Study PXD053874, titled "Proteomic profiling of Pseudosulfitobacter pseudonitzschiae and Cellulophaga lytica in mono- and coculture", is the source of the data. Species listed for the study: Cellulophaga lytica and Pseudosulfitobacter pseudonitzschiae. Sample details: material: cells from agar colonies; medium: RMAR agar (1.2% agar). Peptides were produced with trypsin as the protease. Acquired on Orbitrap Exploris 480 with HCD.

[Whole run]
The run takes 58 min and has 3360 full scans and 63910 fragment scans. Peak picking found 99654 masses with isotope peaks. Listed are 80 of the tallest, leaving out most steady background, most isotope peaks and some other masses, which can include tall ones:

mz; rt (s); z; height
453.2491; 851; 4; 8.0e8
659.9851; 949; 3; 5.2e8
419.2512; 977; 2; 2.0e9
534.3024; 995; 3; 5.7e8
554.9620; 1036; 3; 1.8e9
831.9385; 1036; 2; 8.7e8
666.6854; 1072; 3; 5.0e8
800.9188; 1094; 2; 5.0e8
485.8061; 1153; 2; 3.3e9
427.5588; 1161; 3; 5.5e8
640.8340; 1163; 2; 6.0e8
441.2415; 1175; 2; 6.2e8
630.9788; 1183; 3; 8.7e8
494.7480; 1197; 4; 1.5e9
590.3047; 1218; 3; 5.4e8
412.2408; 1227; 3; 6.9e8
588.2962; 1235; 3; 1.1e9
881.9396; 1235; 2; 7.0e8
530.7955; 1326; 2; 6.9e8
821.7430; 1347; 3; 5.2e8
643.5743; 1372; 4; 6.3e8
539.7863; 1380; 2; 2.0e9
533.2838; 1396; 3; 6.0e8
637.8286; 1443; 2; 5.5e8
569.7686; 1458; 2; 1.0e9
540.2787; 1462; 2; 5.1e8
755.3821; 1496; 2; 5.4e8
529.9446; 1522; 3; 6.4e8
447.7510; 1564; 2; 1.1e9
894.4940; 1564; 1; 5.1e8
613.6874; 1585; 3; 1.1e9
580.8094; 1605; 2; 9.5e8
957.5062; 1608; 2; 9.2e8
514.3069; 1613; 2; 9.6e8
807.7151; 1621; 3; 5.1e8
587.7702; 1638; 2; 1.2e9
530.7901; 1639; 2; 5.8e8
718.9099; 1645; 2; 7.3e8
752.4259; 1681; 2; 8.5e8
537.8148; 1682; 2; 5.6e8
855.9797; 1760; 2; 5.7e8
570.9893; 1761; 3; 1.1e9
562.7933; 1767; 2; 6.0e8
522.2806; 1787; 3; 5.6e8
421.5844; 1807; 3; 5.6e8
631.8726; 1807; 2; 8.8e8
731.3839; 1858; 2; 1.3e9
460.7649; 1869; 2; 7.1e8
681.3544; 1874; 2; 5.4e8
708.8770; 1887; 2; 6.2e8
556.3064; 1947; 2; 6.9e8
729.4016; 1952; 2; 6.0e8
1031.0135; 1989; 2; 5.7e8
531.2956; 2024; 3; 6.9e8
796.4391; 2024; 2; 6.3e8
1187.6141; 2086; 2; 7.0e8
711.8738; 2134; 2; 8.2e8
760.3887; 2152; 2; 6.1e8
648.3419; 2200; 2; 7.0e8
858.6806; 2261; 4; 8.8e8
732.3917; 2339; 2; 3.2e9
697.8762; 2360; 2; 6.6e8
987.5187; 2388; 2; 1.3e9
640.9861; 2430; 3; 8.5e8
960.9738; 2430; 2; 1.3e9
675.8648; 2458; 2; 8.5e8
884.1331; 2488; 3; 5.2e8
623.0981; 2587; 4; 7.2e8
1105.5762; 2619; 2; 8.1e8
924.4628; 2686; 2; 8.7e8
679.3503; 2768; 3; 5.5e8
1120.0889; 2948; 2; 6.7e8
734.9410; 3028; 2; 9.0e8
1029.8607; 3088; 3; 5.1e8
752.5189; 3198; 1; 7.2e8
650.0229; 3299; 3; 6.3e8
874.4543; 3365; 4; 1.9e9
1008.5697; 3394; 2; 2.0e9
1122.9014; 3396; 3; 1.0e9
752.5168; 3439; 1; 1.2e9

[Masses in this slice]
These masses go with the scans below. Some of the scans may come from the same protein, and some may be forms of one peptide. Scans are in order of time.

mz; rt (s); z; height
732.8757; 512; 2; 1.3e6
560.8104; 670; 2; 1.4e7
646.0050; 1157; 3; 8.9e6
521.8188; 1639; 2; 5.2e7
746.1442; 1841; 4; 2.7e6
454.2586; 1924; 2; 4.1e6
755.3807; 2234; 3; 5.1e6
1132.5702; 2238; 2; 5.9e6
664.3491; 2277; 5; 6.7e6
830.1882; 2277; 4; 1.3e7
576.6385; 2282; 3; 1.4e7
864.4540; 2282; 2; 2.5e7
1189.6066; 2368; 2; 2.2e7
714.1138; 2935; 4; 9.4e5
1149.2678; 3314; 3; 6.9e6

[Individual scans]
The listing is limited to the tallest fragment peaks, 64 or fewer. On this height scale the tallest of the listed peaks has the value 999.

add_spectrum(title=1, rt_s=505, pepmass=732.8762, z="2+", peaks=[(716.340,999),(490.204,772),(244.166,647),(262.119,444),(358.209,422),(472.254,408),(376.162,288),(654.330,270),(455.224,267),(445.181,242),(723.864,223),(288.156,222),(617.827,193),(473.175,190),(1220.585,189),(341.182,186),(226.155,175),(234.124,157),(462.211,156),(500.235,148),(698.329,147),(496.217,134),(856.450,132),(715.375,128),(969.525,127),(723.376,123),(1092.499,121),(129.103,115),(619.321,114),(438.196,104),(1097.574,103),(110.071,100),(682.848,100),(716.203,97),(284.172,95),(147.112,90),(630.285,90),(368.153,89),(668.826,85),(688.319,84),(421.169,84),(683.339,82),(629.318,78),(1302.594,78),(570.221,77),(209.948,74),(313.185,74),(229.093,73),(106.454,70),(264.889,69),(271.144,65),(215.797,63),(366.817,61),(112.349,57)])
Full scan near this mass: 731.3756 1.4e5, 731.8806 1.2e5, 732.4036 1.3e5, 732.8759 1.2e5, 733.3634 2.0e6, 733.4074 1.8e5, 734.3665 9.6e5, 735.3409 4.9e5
Shortlist: {"TEHQISDEIKHK": 0.90}
What each peak is:
- y1, 147.112
- y2, 284.172
- y7, 856.450
- y8, 969.525
- y9, 1097.574
- y10^2, 617.827
- b3, 368.153
- b4, 496.217
- y1-H2O, 129.103
- p-H2O^2, 723.864
- Imm-H, 110.071

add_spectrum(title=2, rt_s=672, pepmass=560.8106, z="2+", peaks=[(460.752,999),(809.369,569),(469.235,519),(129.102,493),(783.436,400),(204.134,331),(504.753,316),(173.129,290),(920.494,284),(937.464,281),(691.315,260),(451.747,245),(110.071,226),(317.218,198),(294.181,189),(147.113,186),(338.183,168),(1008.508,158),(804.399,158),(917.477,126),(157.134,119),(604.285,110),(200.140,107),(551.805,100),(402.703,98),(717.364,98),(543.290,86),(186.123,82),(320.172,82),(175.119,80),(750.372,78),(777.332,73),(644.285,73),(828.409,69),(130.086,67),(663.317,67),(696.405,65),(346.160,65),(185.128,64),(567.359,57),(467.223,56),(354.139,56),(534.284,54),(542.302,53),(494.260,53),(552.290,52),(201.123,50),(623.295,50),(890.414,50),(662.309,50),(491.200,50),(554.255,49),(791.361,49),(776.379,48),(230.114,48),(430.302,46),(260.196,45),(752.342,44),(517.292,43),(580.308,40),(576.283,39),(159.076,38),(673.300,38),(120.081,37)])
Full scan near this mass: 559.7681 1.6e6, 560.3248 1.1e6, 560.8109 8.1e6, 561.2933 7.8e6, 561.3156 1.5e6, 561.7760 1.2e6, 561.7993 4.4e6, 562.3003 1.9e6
Shortlist: {"SIHSEHILGK": 0.99}
What each peak is:
- y1, 147.113
- y2, 204.134
- y3, 317.218
- y4, 430.302
- y5, 567.359
- y6, 696.405
- y7, 783.436
- y8, 920.494
- y8^2, 460.752
- y9^2, 517.292
- b2, 201.123
- b3, 338.183
- b5, 554.255
- b6, 691.315
- b6^2, 346.160
- b7, 804.399
- b7^2, 402.703
- b8, 917.477
- y1-H2O, 129.102
- y1-NH3, 130.086
- y2-H2O, 186.123
- y8-H2O^2, 451.747
- b3-H2O, 320.172
- b6-H2O, 673.300
- a2, 173.129
- a6, 663.317
- p-H2O^2, 551.805
- p-NH3^2, 552.290
- int(HSE), 354.139
- int(IHSE), 467.223
- int(HSEH), 491.200
- Imm-H, 110.071
Likely co-fragmented peptide: IAKGEEAEFK (2+, m/z 561.29): b2 185.128, y2 294.181, y4 494.260, y6 752.342, y7 809.369, b8 828.409, y8 937.464

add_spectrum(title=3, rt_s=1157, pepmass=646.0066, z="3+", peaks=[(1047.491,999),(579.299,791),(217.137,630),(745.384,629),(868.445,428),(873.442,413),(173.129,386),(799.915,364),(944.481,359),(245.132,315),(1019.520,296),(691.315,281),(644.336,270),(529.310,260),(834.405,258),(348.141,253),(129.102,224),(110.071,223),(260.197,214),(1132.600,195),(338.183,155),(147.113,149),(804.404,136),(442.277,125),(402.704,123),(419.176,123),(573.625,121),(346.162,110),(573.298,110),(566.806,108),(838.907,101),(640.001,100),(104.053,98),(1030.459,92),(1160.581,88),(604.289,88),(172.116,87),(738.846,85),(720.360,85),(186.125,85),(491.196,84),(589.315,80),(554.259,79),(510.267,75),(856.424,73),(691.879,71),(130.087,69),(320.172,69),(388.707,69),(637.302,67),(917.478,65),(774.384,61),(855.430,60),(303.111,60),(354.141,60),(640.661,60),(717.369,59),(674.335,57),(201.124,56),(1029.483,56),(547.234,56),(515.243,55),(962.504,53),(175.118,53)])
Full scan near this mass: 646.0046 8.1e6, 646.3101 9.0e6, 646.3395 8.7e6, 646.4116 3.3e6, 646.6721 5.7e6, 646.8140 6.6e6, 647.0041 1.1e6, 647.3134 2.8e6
Against scan 2, this peptide measures about 815.39 Da heavier. Shared peaks include that scan's b3, b5, b6, b6^2, b7, b7^2, b8 and y1. Moved by the same mass, divided by the ion's charge: that scan's y2 to 1019.520 (y9 here), y3 to 1132.600 (y10 here), y8^2 to 868.445 (y15^2 here).
Shortlist: {"SIHSEHILGKNMAEELK": 0.99}
What each peak is:
- y1, 147.113
- y2, 260.197
- y5, 589.315
- y6, 720.360
- y7, 834.405
- y8, 962.504
- y9, 1019.520
- y9^2, 510.267
- y10, 1132.600
- y10^2, 566.806
- y12^2, 691.879
- y14^2, 799.915
- y15^2, 868.445
- y15^3, 579.299
- b2, 201.124
- b3, 338.183
- b5, 554.259
- b6, 691.315
- b6^2, 346.162
- b7, 804.404
- b7^2, 402.704
- b8, 917.478
- b14^2, 774.384
- b15^2, 838.907
- y1-H2O, 129.102
- y1-NH3, 130.087
- y8-H2O, 944.481
- b3-H2O, 320.172
- a2, 173.129
- p-H2O^3, 640.001
- int(GK), 186.125
- int(HSE), 354.141
- Imm-M, 104.053
- Imm-H, 110.071

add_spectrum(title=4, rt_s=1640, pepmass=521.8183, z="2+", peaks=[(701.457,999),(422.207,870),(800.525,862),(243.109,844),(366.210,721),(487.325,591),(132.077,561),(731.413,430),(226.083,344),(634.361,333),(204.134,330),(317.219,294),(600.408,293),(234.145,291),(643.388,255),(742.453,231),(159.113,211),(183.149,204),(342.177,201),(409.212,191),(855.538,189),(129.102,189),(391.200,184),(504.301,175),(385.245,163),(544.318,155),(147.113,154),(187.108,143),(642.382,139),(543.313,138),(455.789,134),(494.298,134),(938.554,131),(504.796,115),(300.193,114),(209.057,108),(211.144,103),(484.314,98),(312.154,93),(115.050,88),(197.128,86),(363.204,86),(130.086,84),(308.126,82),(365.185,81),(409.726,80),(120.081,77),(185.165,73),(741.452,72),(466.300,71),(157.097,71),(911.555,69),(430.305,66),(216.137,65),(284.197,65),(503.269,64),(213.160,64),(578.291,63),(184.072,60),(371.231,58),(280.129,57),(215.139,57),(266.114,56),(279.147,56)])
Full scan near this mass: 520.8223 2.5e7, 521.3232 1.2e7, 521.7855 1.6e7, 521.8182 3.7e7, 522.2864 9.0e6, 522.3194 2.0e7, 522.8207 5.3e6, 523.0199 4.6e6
Shortlist: {"NQVTIGLIGK": 0.99}
What each peak is:
- y1, 147.113
- y2, 204.134
- y3, 317.219
- y4, 430.305
- y5, 487.325
- y6, 600.408
- y7, 701.457
- y8, 800.525
- b2, 243.109
- b3, 342.177
- y1-H2O, 129.102
- y1-NH3, 130.086
- y2-NH3, 187.108
- y3-NH3, 300.193
- y9-NH3, 911.555
- y9-H2O^2, 455.789
- b2-NH3, 226.083
- int(TI-H2O), 197.128
- int(TI), 215.139
- int(IGL), 284.197
- int(VTIG), 371.231
- int(TIGL), 385.245

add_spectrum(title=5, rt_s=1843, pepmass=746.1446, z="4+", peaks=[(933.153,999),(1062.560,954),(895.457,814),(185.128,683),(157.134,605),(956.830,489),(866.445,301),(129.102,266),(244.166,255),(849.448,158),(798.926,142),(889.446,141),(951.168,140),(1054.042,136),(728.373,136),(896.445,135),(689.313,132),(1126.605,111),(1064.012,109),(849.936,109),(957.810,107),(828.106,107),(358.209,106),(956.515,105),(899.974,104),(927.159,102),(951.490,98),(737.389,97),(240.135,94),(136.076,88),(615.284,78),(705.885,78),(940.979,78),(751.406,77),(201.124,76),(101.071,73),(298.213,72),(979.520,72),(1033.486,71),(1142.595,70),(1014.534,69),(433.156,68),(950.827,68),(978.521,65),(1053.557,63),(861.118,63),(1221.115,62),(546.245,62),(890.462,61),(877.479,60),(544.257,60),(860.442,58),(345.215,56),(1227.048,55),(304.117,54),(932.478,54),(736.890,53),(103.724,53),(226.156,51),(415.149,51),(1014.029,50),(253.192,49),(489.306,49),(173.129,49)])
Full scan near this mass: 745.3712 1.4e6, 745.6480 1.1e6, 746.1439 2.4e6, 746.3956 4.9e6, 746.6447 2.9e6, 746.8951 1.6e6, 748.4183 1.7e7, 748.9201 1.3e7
Shortlist: {"LALSDTEKPDLTTWNQFLERHKNPK": 0.99}
What each peak is:
- y2, 244.166
- y3, 358.209
- y11^2, 705.885
- y12^2, 798.926
- y13^2, 849.448
- y14^2, 899.974
- y15^2, 956.515
- y16^2, 1014.029
- y17^2, 1062.560
- y18^2, 1126.605
- y18^3, 751.406
- y20^3, 828.106
- y21^3, 866.445
- y22^3, 895.457
- y23^3, 933.153
- y24^3, 956.830
- b2, 185.128
- b3, 298.213
- y1-H2O, 129.102
- y2-H2O, 226.156
- y17-H2O^2, 1053.557
- y17-NH3^2, 1054.042
- a2, 157.134
- int(LS-CO), 173.129
- int(LS), 201.124
- int(SDT), 304.117
- int(SDTE), 433.156
- Imm-Q, 101.071
- y16^2 iso1, 1014.534

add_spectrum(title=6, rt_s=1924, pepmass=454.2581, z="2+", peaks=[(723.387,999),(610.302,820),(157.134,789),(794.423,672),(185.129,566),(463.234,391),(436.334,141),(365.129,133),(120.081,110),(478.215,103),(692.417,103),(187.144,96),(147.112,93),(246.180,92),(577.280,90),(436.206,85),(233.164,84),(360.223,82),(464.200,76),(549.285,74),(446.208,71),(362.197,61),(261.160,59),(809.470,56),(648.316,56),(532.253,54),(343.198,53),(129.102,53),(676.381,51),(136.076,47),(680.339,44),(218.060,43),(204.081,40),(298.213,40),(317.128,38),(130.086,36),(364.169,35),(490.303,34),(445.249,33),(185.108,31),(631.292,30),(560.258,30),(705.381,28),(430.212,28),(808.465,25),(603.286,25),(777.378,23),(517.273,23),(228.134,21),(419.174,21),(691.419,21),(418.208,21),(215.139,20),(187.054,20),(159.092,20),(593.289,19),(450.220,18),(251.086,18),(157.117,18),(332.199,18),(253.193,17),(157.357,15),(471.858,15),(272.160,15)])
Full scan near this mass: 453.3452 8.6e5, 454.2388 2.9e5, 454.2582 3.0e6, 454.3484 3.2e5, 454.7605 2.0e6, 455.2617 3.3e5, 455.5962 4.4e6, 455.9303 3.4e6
Shortlist: {"LALFCNVK": 0.90}
What each peak is:
- y1, 147.112
- y2, 246.180
- y3, 360.223
- y4, 463.234
- y5, 610.302
- y6, 723.387
- y6^2, 362.197
- y7, 794.423
- b2, 185.129
- b3, 298.213
- y1-H2O, 129.102
- y1-NH3, 130.086
- y3-NH3, 343.198
- y4-NH3, 446.208
- a2, 157.134
- p-H2O^2, 445.249
- int(CN), 218.060
- int(LF-CO), 233.164
- int(FC), 251.086
- int(LF), 261.160
- int(CNV), 317.128
- int(ALF), 332.199
- int(LFC), 364.169
- int(FCN), 365.129
- int(FCNV), 464.200
- int(LFCN), 478.215
- Imm-F, 120.081

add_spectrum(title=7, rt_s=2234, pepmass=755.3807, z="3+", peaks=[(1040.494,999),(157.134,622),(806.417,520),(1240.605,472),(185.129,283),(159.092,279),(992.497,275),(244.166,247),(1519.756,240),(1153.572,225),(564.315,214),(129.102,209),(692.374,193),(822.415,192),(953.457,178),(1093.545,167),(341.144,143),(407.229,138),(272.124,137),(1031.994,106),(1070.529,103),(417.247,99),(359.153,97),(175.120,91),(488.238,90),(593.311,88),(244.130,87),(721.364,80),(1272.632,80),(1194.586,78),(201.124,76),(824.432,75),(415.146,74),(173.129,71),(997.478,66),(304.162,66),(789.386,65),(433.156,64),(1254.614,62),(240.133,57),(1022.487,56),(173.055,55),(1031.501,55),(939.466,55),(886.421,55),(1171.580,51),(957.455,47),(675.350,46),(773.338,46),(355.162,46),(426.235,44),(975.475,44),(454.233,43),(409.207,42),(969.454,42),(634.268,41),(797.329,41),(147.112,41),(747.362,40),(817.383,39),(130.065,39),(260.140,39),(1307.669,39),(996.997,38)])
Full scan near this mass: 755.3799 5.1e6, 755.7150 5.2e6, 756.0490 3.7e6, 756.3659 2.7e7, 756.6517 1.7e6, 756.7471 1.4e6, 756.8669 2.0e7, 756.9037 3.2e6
Shortlist: {"ALSDTEKPDLTTWNQFLER": 0.99}
What each peak is:
- y1, 175.120
- y2, 304.162
- y3, 417.247
- y4, 564.315
- y5, 692.374
- y6, 806.417
- y7, 992.497
- y8, 1093.545
- y9, 1194.586
- y10, 1307.669
- y12, 1519.756
- y13^2, 824.432
- y15^2, 939.466
- y16^2, 996.997
- y17^2, 1040.494
- b2, 185.129
- b5, 488.238
- b9, 957.455
- b10, 1070.529
- b11, 1171.580
- b12, 1272.632
- y5-NH3, 675.350
- y6-NH3, 789.386
- y7-NH3, 975.475
- y17-H2O^2, 1031.501
- y17-NH3^2, 1031.994
- b11-H2O, 1153.572
- b12-H2O, 1254.614
- a2, 157.134
- a3, 244.166
- int(LS-CO), 173.129
- int(LS), 201.124
- int(SDTE), 433.156
- Imm-W, 159.092

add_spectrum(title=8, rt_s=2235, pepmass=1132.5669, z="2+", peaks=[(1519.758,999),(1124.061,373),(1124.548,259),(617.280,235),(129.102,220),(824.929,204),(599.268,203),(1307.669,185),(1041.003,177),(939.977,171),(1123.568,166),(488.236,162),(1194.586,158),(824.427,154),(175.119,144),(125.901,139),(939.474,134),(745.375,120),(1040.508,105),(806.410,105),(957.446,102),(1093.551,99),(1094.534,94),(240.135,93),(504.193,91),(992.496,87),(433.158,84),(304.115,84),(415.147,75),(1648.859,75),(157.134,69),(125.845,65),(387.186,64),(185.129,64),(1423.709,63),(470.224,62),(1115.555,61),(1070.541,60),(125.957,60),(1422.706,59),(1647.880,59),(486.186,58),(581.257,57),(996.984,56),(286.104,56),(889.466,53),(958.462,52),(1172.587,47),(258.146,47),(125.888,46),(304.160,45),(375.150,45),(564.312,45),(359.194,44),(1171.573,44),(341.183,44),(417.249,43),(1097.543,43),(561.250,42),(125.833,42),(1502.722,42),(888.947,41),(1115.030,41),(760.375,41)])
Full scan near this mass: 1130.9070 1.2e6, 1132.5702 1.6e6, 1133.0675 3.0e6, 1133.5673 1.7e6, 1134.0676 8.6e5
The same neutral mass as scan 7, at another charge and at about the same time. Recurring here: that scan's y8, y9, y10, y12, y13^2, y15^2, y16^2 and y17^2.
Shortlist: {"ALSDTEKPDLTTWNQFLER": 0.99}
What each peak is:
- y1, 175.119
- y2, 304.160
- y3, 417.249
- y4, 564.312
- y6, 806.410
- y7, 992.496
- y8, 1093.551
- y9, 1194.586
- y10, 1307.669
- y11, 1422.706
- y12, 1519.758
- y12^2, 760.375
- y13, 1647.880
- y13^2, 824.427
- y14^2, 888.947
- y15^2, 939.474
- y16^2, 996.984
- y17^2, 1040.508
- b2, 185.129
- b4, 387.186
- b5, 488.236
- b6, 617.280
- b7, 745.375
- b9, 957.446
- b10, 1070.541
- b11, 1171.573
- y12-NH3, 1502.722
- b5-H2O, 470.224
- b6-H2O, 599.268
- a2, 157.134
- a4, 359.194
- p-H2O^2, 1123.568
- p-NH3^2, 1124.061
- int(EK-H2O), 240.135
- int(EK), 258.146
- int(SDT-H2O), 286.104
- int(SDT), 304.115
- int(KPD), 341.183
- int(SDTE), 433.158
- y13^2 iso1, 824.929
- y15^2 iso1, 939.977
- y17^2 iso1, 1041.003
- y11 iso1, 1423.709

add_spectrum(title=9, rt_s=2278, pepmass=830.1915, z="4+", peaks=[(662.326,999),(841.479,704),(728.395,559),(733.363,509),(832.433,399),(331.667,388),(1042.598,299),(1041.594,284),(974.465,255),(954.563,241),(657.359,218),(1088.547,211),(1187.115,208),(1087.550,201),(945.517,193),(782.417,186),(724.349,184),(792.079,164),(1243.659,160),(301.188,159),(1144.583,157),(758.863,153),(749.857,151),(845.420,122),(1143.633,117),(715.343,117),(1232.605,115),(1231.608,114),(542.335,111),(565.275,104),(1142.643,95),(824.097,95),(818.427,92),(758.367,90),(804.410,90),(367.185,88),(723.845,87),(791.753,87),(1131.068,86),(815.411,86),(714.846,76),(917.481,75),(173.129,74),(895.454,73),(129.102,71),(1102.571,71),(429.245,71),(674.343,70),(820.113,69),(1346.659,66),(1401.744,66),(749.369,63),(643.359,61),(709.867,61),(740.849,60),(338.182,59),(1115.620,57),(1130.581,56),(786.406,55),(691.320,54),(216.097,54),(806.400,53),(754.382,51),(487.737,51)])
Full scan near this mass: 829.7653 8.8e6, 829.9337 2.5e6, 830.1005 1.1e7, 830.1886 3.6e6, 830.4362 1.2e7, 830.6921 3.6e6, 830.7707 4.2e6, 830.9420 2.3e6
Against scan 3, the neutral mass is about 1381.74 Da heavier. The peaks in common include scan 3's b3, b6, b7 and b8.
Shortlist: {"SIHSEHILGKNMAEELKGLDGILVAPGFGER": 0.90}
What each peak is:
- y5, 565.275
- y6, 662.326
- y6^2, 331.667
- y7, 733.363
- y7^2, 367.185
- y8, 832.433
- y9, 945.517
- y11, 1115.620
- b3, 338.182
- b6, 691.320
- b7, 804.410
- b8, 917.481
- b12^2, 674.343
- b13^2, 709.867
- b16^2, 895.454
- b21^2, 1130.581
- b22^2, 1187.115
- b22^3, 791.753
- b23^2, 1243.659
- y7-H2O, 715.343
- y8-NH3, 815.411
- a2, 173.129
Likely co-fragmented peptide: MIRELSDELGSNTSILADLQGPK (3+, m/z 829.77): y3 301.188, y4 429.245, y5 542.335, b5 643.359, y6 657.359, y7 728.395, y8 841.479, b7 845.420, y9 954.563, b8 974.465, y10 1041.594, b9 1087.550, y11 1142.643, b11 1231.608

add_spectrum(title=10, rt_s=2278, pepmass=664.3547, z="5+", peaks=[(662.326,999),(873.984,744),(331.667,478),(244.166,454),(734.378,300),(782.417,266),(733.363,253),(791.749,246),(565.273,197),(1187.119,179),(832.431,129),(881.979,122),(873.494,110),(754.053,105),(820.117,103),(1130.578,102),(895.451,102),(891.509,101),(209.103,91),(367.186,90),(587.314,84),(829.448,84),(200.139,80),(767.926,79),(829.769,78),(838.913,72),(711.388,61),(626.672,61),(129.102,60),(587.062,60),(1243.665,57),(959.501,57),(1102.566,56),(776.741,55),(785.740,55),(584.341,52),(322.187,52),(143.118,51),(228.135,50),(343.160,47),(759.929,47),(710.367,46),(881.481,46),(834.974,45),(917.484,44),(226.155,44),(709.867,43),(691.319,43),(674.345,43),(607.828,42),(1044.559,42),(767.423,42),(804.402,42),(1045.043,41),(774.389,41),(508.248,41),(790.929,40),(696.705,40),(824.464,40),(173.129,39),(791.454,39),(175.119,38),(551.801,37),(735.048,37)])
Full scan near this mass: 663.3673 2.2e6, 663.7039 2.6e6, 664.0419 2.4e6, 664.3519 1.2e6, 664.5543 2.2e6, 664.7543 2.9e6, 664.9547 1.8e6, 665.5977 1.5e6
Same neutral mass as scan 9, at another charge and at about the same time. Shared peaks include scan 9's b22^3, b23^2, y5, y6, y6^2, y7, y7^2 and y8.
Shortlist: {"SIHSEHILGKNMAEELKGLDGILVAPGFGER": 0.99}
What each peak is:
- y1, 175.119
- y4, 508.248
- y5, 565.273
- y6, 662.326
- y6^2, 331.667
- y7, 733.363
- y7^2, 367.186
- y8, 832.431
- b6, 691.319
- b7, 804.402
- b8, 917.484
- b10^2, 551.801
- b12^2, 674.345
- b13^2, 709.867
- b14^2, 774.389
- b15^2, 838.913
- b16^2, 895.451
- b17^2, 959.501
- b19^2, 1044.559
- b19^3, 696.705
- b20^3, 735.048
- b21^2, 1130.578
- b21^3, 754.053
- b22^2, 1187.119
- b22^3, 791.749
- b23^2, 1243.665
- b23^3, 829.448
- a2, 173.129
- int(GLDG), 343.160
- b13^2 iso1, 710.367

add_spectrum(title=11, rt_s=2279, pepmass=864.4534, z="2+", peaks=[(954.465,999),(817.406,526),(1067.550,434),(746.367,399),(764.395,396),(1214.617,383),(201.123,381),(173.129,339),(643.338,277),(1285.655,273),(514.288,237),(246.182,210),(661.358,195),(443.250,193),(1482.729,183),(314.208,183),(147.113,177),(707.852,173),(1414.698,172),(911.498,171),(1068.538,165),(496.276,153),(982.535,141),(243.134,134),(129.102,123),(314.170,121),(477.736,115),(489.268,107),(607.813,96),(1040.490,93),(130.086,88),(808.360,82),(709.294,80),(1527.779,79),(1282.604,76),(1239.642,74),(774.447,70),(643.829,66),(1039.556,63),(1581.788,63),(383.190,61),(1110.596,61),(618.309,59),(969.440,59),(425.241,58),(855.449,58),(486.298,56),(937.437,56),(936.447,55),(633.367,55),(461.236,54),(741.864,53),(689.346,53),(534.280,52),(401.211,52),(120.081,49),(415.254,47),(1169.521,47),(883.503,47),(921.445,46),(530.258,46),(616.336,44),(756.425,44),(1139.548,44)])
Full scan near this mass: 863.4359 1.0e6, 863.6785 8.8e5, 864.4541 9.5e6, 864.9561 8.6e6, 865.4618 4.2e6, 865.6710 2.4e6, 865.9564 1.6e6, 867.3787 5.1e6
Shortlist: {"SILEAFIHAGAENEVK": 0.99}
What each peak is:
- y1, 147.113
- y2, 246.182
- y4, 489.268
- y5, 618.309
- y6, 689.346
- y7, 746.367
- y8, 817.406
- y9, 954.465
- y9^2, 477.736
- y10, 1067.550
- y10^2, 534.280
- y11, 1214.617
- y11^2, 607.813
- y12, 1285.655
- y13, 1414.698
- y13^2, 707.852
- y14, 1527.779
- y14^2, 764.395
- b2, 201.123
- b3, 314.208
- b4, 443.250
- b5, 514.288
- b6, 661.358
- b7, 774.447
- b8, 911.498
- b9, 982.535
- b10, 1039.556
- b11, 1110.596
- b12, 1239.642
- b14, 1482.729
- b14^2, 741.864
- b15, 1581.788
- y1-H2O, 129.102
- y1-NH3, 130.086
- y9-H2O, 936.447
- y9-NH3, 937.437
- b4-H2O, 425.241
- b5-H2O, 496.276
- b7-H2O, 756.425
- a2, 173.129
- a4, 415.254
- a8, 883.503
- p-H2O^2, 855.449
- int(LE), 243.134
- int(LEA), 314.170
- Imm-F, 120.081

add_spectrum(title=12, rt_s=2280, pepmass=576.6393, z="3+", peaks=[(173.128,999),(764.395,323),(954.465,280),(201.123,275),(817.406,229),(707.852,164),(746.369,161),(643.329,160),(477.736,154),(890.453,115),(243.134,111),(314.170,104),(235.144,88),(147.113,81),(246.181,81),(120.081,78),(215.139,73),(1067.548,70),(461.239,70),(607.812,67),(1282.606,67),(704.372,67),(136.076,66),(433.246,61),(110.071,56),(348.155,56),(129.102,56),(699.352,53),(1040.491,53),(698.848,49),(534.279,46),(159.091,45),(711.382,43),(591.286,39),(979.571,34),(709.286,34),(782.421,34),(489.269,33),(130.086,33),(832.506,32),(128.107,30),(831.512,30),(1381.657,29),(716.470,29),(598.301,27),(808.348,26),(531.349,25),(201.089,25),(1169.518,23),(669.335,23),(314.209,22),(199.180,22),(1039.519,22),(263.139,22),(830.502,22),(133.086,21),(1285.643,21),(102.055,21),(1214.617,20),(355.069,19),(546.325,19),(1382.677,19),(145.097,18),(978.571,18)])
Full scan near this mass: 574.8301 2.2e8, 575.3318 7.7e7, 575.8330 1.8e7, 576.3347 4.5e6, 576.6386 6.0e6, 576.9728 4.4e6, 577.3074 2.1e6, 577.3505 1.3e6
The same neutral mass as scan 11, in a different charge state and at about the same time. The peaks in common include that scan's y9^2, y10, y10^2, y11, y11^2, y12, y13^2 and y14^2.
Shortlist: {"SILEAFIHAGAENEVK": 0.99}
What each peak is:
- y1, 147.113
- y2, 246.181
- y4, 489.269
- y7, 746.369
- y8, 817.406
- y9, 954.465
- y9^2, 477.736
- y10, 1067.548
- y10^2, 534.279
- y11, 1214.617
- y11^2, 607.812
- y12, 1285.643
- y12^2, 643.329
- y13^2, 707.852
- y14^2, 764.395
- b2, 201.123
- b3, 314.209
- y1-H2O, 129.102
- y1-NH3, 130.086
- y13-H2O^2, 698.848
- a2, 173.128
- int(EA), 201.089
- int(LE-CO), 215.139
- int(LE), 243.134
- int(LEA), 314.170
- int(EAF), 348.155
- int(LEAF), 461.239
- Imm-E, 102.055
- Imm-H, 110.071
- Imm-F, 120.081
- y13-H2O^2 iso1, 699.352

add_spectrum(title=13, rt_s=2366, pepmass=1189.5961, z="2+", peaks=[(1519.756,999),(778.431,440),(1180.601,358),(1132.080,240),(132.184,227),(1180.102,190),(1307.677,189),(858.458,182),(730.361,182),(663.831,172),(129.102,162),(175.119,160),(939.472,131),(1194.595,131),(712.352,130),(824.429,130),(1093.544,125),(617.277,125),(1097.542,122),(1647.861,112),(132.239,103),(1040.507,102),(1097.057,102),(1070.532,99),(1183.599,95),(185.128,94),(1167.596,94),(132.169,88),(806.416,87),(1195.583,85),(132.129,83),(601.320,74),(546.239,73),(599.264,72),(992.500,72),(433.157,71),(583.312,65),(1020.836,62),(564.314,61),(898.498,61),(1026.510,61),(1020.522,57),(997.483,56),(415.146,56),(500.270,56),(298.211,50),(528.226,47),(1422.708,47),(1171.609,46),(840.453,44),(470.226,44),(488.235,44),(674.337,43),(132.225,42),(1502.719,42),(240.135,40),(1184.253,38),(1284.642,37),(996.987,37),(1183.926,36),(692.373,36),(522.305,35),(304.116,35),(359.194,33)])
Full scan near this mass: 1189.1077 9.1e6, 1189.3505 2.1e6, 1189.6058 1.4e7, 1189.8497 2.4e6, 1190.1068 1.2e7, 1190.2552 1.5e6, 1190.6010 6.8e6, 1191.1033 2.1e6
Shortlist: {"LALSDTEKPDLTTWNQFLER at M+1": 0.90}
What each peak is:
- y1, 175.119
- y4, 564.314
- y5, 692.373
- y6, 806.416
- y7, 992.500
- y8, 1093.544
- y9, 1194.595
- y10, 1307.677
- y11, 1422.708
- y12, 1519.756
- y13, 1647.861
- y13^2, 824.429
- y15^2, 939.472
- y16^2, 996.987
- y17^2, 1040.507
- b2, 185.128
- b3, 298.211
- b5, 500.270
- b6, 601.320
- b7, 730.361
- b8, 858.458
- b10, 1070.532
- y12-NH3, 1502.719
- b6-H2O, 583.312
- b7-H2O, 712.352
- b8-H2O, 840.453
- p-H2O^2, 1180.102
- p-NH3^2, 1180.601
- int(SDT), 304.116
- int(TEK), 359.194
- int(SDTE), 433.157
- int(EKPD), 470.226
- y16^2 iso1, 997.483

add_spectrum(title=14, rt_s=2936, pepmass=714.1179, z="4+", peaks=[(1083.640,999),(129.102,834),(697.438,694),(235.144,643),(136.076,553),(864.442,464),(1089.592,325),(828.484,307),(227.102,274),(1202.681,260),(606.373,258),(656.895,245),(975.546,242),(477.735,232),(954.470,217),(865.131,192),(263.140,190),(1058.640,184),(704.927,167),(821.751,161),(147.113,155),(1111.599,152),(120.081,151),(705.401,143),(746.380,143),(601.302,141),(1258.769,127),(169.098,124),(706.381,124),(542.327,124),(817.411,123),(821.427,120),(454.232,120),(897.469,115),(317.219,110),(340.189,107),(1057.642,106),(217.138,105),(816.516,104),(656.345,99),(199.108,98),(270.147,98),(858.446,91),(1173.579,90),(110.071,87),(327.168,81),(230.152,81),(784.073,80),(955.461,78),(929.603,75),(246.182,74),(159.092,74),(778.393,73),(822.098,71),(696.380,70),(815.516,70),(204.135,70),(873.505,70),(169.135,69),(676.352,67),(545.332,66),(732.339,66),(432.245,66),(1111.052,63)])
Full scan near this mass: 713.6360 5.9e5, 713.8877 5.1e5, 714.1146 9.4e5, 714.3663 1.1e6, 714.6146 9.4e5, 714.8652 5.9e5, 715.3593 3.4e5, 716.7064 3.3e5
Relative to scan 12, the neutral mass is about 1125.55 Da heavier. The peaks in common include that scan's y1, y2, y7, y8, y9 and y9^2.
Shortlist: {"YVELQDSYKSILEAFIHAGAENEVK": 0.90}
What each peak is:
- y1, 147.113
- y2, 246.182
- y7, 746.380
- y8, 817.411
- y9, 954.470
- y9^2, 477.735
- y16^2, 864.442
- y20^2, 1111.052
- y22^3, 821.427
- y24^3, 897.469
- b2, 263.140
- y1-H2O, 129.102
- a2, 235.144
- Imm-H, 110.071
- Imm-F, 120.081
- Imm-Y, 136.076

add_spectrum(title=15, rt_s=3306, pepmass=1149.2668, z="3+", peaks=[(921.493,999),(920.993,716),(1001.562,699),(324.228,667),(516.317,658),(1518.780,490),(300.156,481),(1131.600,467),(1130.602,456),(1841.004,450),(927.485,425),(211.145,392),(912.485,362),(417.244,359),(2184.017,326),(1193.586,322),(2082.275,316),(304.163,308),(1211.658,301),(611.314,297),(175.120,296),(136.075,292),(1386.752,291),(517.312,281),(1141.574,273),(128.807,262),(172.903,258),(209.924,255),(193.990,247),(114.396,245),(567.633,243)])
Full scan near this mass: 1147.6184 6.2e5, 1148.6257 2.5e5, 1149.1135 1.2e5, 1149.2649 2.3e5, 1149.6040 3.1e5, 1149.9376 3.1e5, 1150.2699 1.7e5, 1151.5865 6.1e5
Shortlist: {"EAVIQSIDASTIYDVPLLMQQEGLDTVVLER": 0.90}
What each peak is:
- y1, 175.120
- y2, 304.163
- y3, 417.244
- y4, 516.317
- y9, 1001.562
- y10, 1130.602
- y16, 1841.004
- y16^2, 920.993
- b3, 300.156
- b9, 927.485
- y16-NH3^2, 912.485
- b6-NH3, 611.314
- int(PL), 211.145
- int(PLL), 324.228
- Imm-Y, 136.075
- y16^2 iso1, 921.493
- y10 iso1, 1131.600

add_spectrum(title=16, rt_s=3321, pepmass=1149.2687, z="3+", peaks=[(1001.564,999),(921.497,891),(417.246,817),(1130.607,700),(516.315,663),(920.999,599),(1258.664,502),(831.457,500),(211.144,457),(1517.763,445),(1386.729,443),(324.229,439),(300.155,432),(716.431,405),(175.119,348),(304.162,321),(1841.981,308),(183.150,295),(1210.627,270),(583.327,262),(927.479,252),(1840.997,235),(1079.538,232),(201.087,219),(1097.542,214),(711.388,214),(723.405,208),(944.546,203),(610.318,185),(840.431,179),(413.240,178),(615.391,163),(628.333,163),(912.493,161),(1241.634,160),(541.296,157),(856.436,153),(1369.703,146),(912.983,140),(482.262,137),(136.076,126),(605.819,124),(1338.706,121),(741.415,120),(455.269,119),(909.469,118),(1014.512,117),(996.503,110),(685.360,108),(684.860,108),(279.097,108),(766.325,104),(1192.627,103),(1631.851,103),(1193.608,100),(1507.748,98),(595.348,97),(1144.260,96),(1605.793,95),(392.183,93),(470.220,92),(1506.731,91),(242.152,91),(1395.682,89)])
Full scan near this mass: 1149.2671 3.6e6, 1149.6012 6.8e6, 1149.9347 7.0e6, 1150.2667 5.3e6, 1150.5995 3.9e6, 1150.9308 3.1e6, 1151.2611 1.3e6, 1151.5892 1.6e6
Same precursor as scan 15 and at about the same time. Shared peaks include scan 15's y1, y2, y3, y4, y9, y10, y16 and y16^2.
Shortlist: {"EAVIQSIDASTIYDVPLLMQQEGLDTVVLER": 0.98}
What each peak is:
- y1, 175.119
- y2, 304.162
- y3, 417.246
- y4, 516.315
- y6, 716.431
- y7, 831.457
- y8, 944.546
- y9, 1001.564
- y10, 1130.607
- y11, 1258.664
- y12, 1386.729
- y13, 1517.763
- y16, 1840.997
- y16^2, 920.999
- b2, 201.087
- b3, 300.155
- b4, 413.240
- b5, 541.296
- b6, 628.333
- b7, 741.415
- b8, 856.436
- b9, 927.479
- b10, 1014.512
- b14, 1506.731
- b15, 1605.793
- y11-NH3, 1241.634
- y12-NH3, 1369.703
- y12-H2O^2, 684.860
- b6-H2O, 610.318
- b7-H2O, 723.405
- b9-H2O, 909.469
- b10-H2O, 996.503
- b11-H2O, 1097.542
- b12-H2O, 1210.627
- int(PL-CO), 183.150
- int(PL), 211.144
- int(IQ), 242.152
- int(YD), 279.097
- int(PLL), 324.229
- int(IYD), 392.183
- int(PLLM), 455.269
- int(PLLMQ), 583.327
- int(PLLMQQ), 711.388
- Imm-Y, 136.076
- y12-H2O^2 iso1, 685.360
- y16^2 iso1, 921.497

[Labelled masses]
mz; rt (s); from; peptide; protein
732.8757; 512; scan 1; TEHQISDEIKHK; pyrG
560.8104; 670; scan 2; SIHSEHILGK; pyrG
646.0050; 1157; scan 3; SIHSEHILGKNMAEELK; pyrG
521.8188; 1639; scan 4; NQVTIGLIGK; pyrG
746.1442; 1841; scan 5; LALSDTEKPDLTTWNQFLERHKNPK; pyrG
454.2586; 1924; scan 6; LALFCNVK; pyrG
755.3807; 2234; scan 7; ALSDTEKPDLTTWNQFLER; pyrG
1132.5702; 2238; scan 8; ALSDTEKPDLTTWNQFLER; pyrG
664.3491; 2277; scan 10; SIHSEHILGKNMAEELKGLDGILVAPGFGER; pyrG
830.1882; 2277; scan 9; SIHSEHILGKNMAEELKGLDGILVAPGFGER; pyrG
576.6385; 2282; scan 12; SILEAFIHAGAENEVK; pyrG
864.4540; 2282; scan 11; SILEAFIHAGAENEVK; pyrG
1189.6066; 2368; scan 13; LALSDTEKPDLTTWNQFLER at M+1; pyrG
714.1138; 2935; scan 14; YVELQDSYKSILEAFIHAGAENEVK; pyrG
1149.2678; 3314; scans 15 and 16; EAVIQSIDASTIYDVPLLMQQEGLDTVVLER; pyrG

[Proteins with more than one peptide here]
- Scans 1, 2, 3, 4, 5, 6, 7, 8, 9, 10, 11, 12, 13, 14, 15 and 16: 12 peptides of CTP synthase (pyrG, F0RH17). These scans cover residues 215-234, 236-326 and 331-361 of its 540 residues.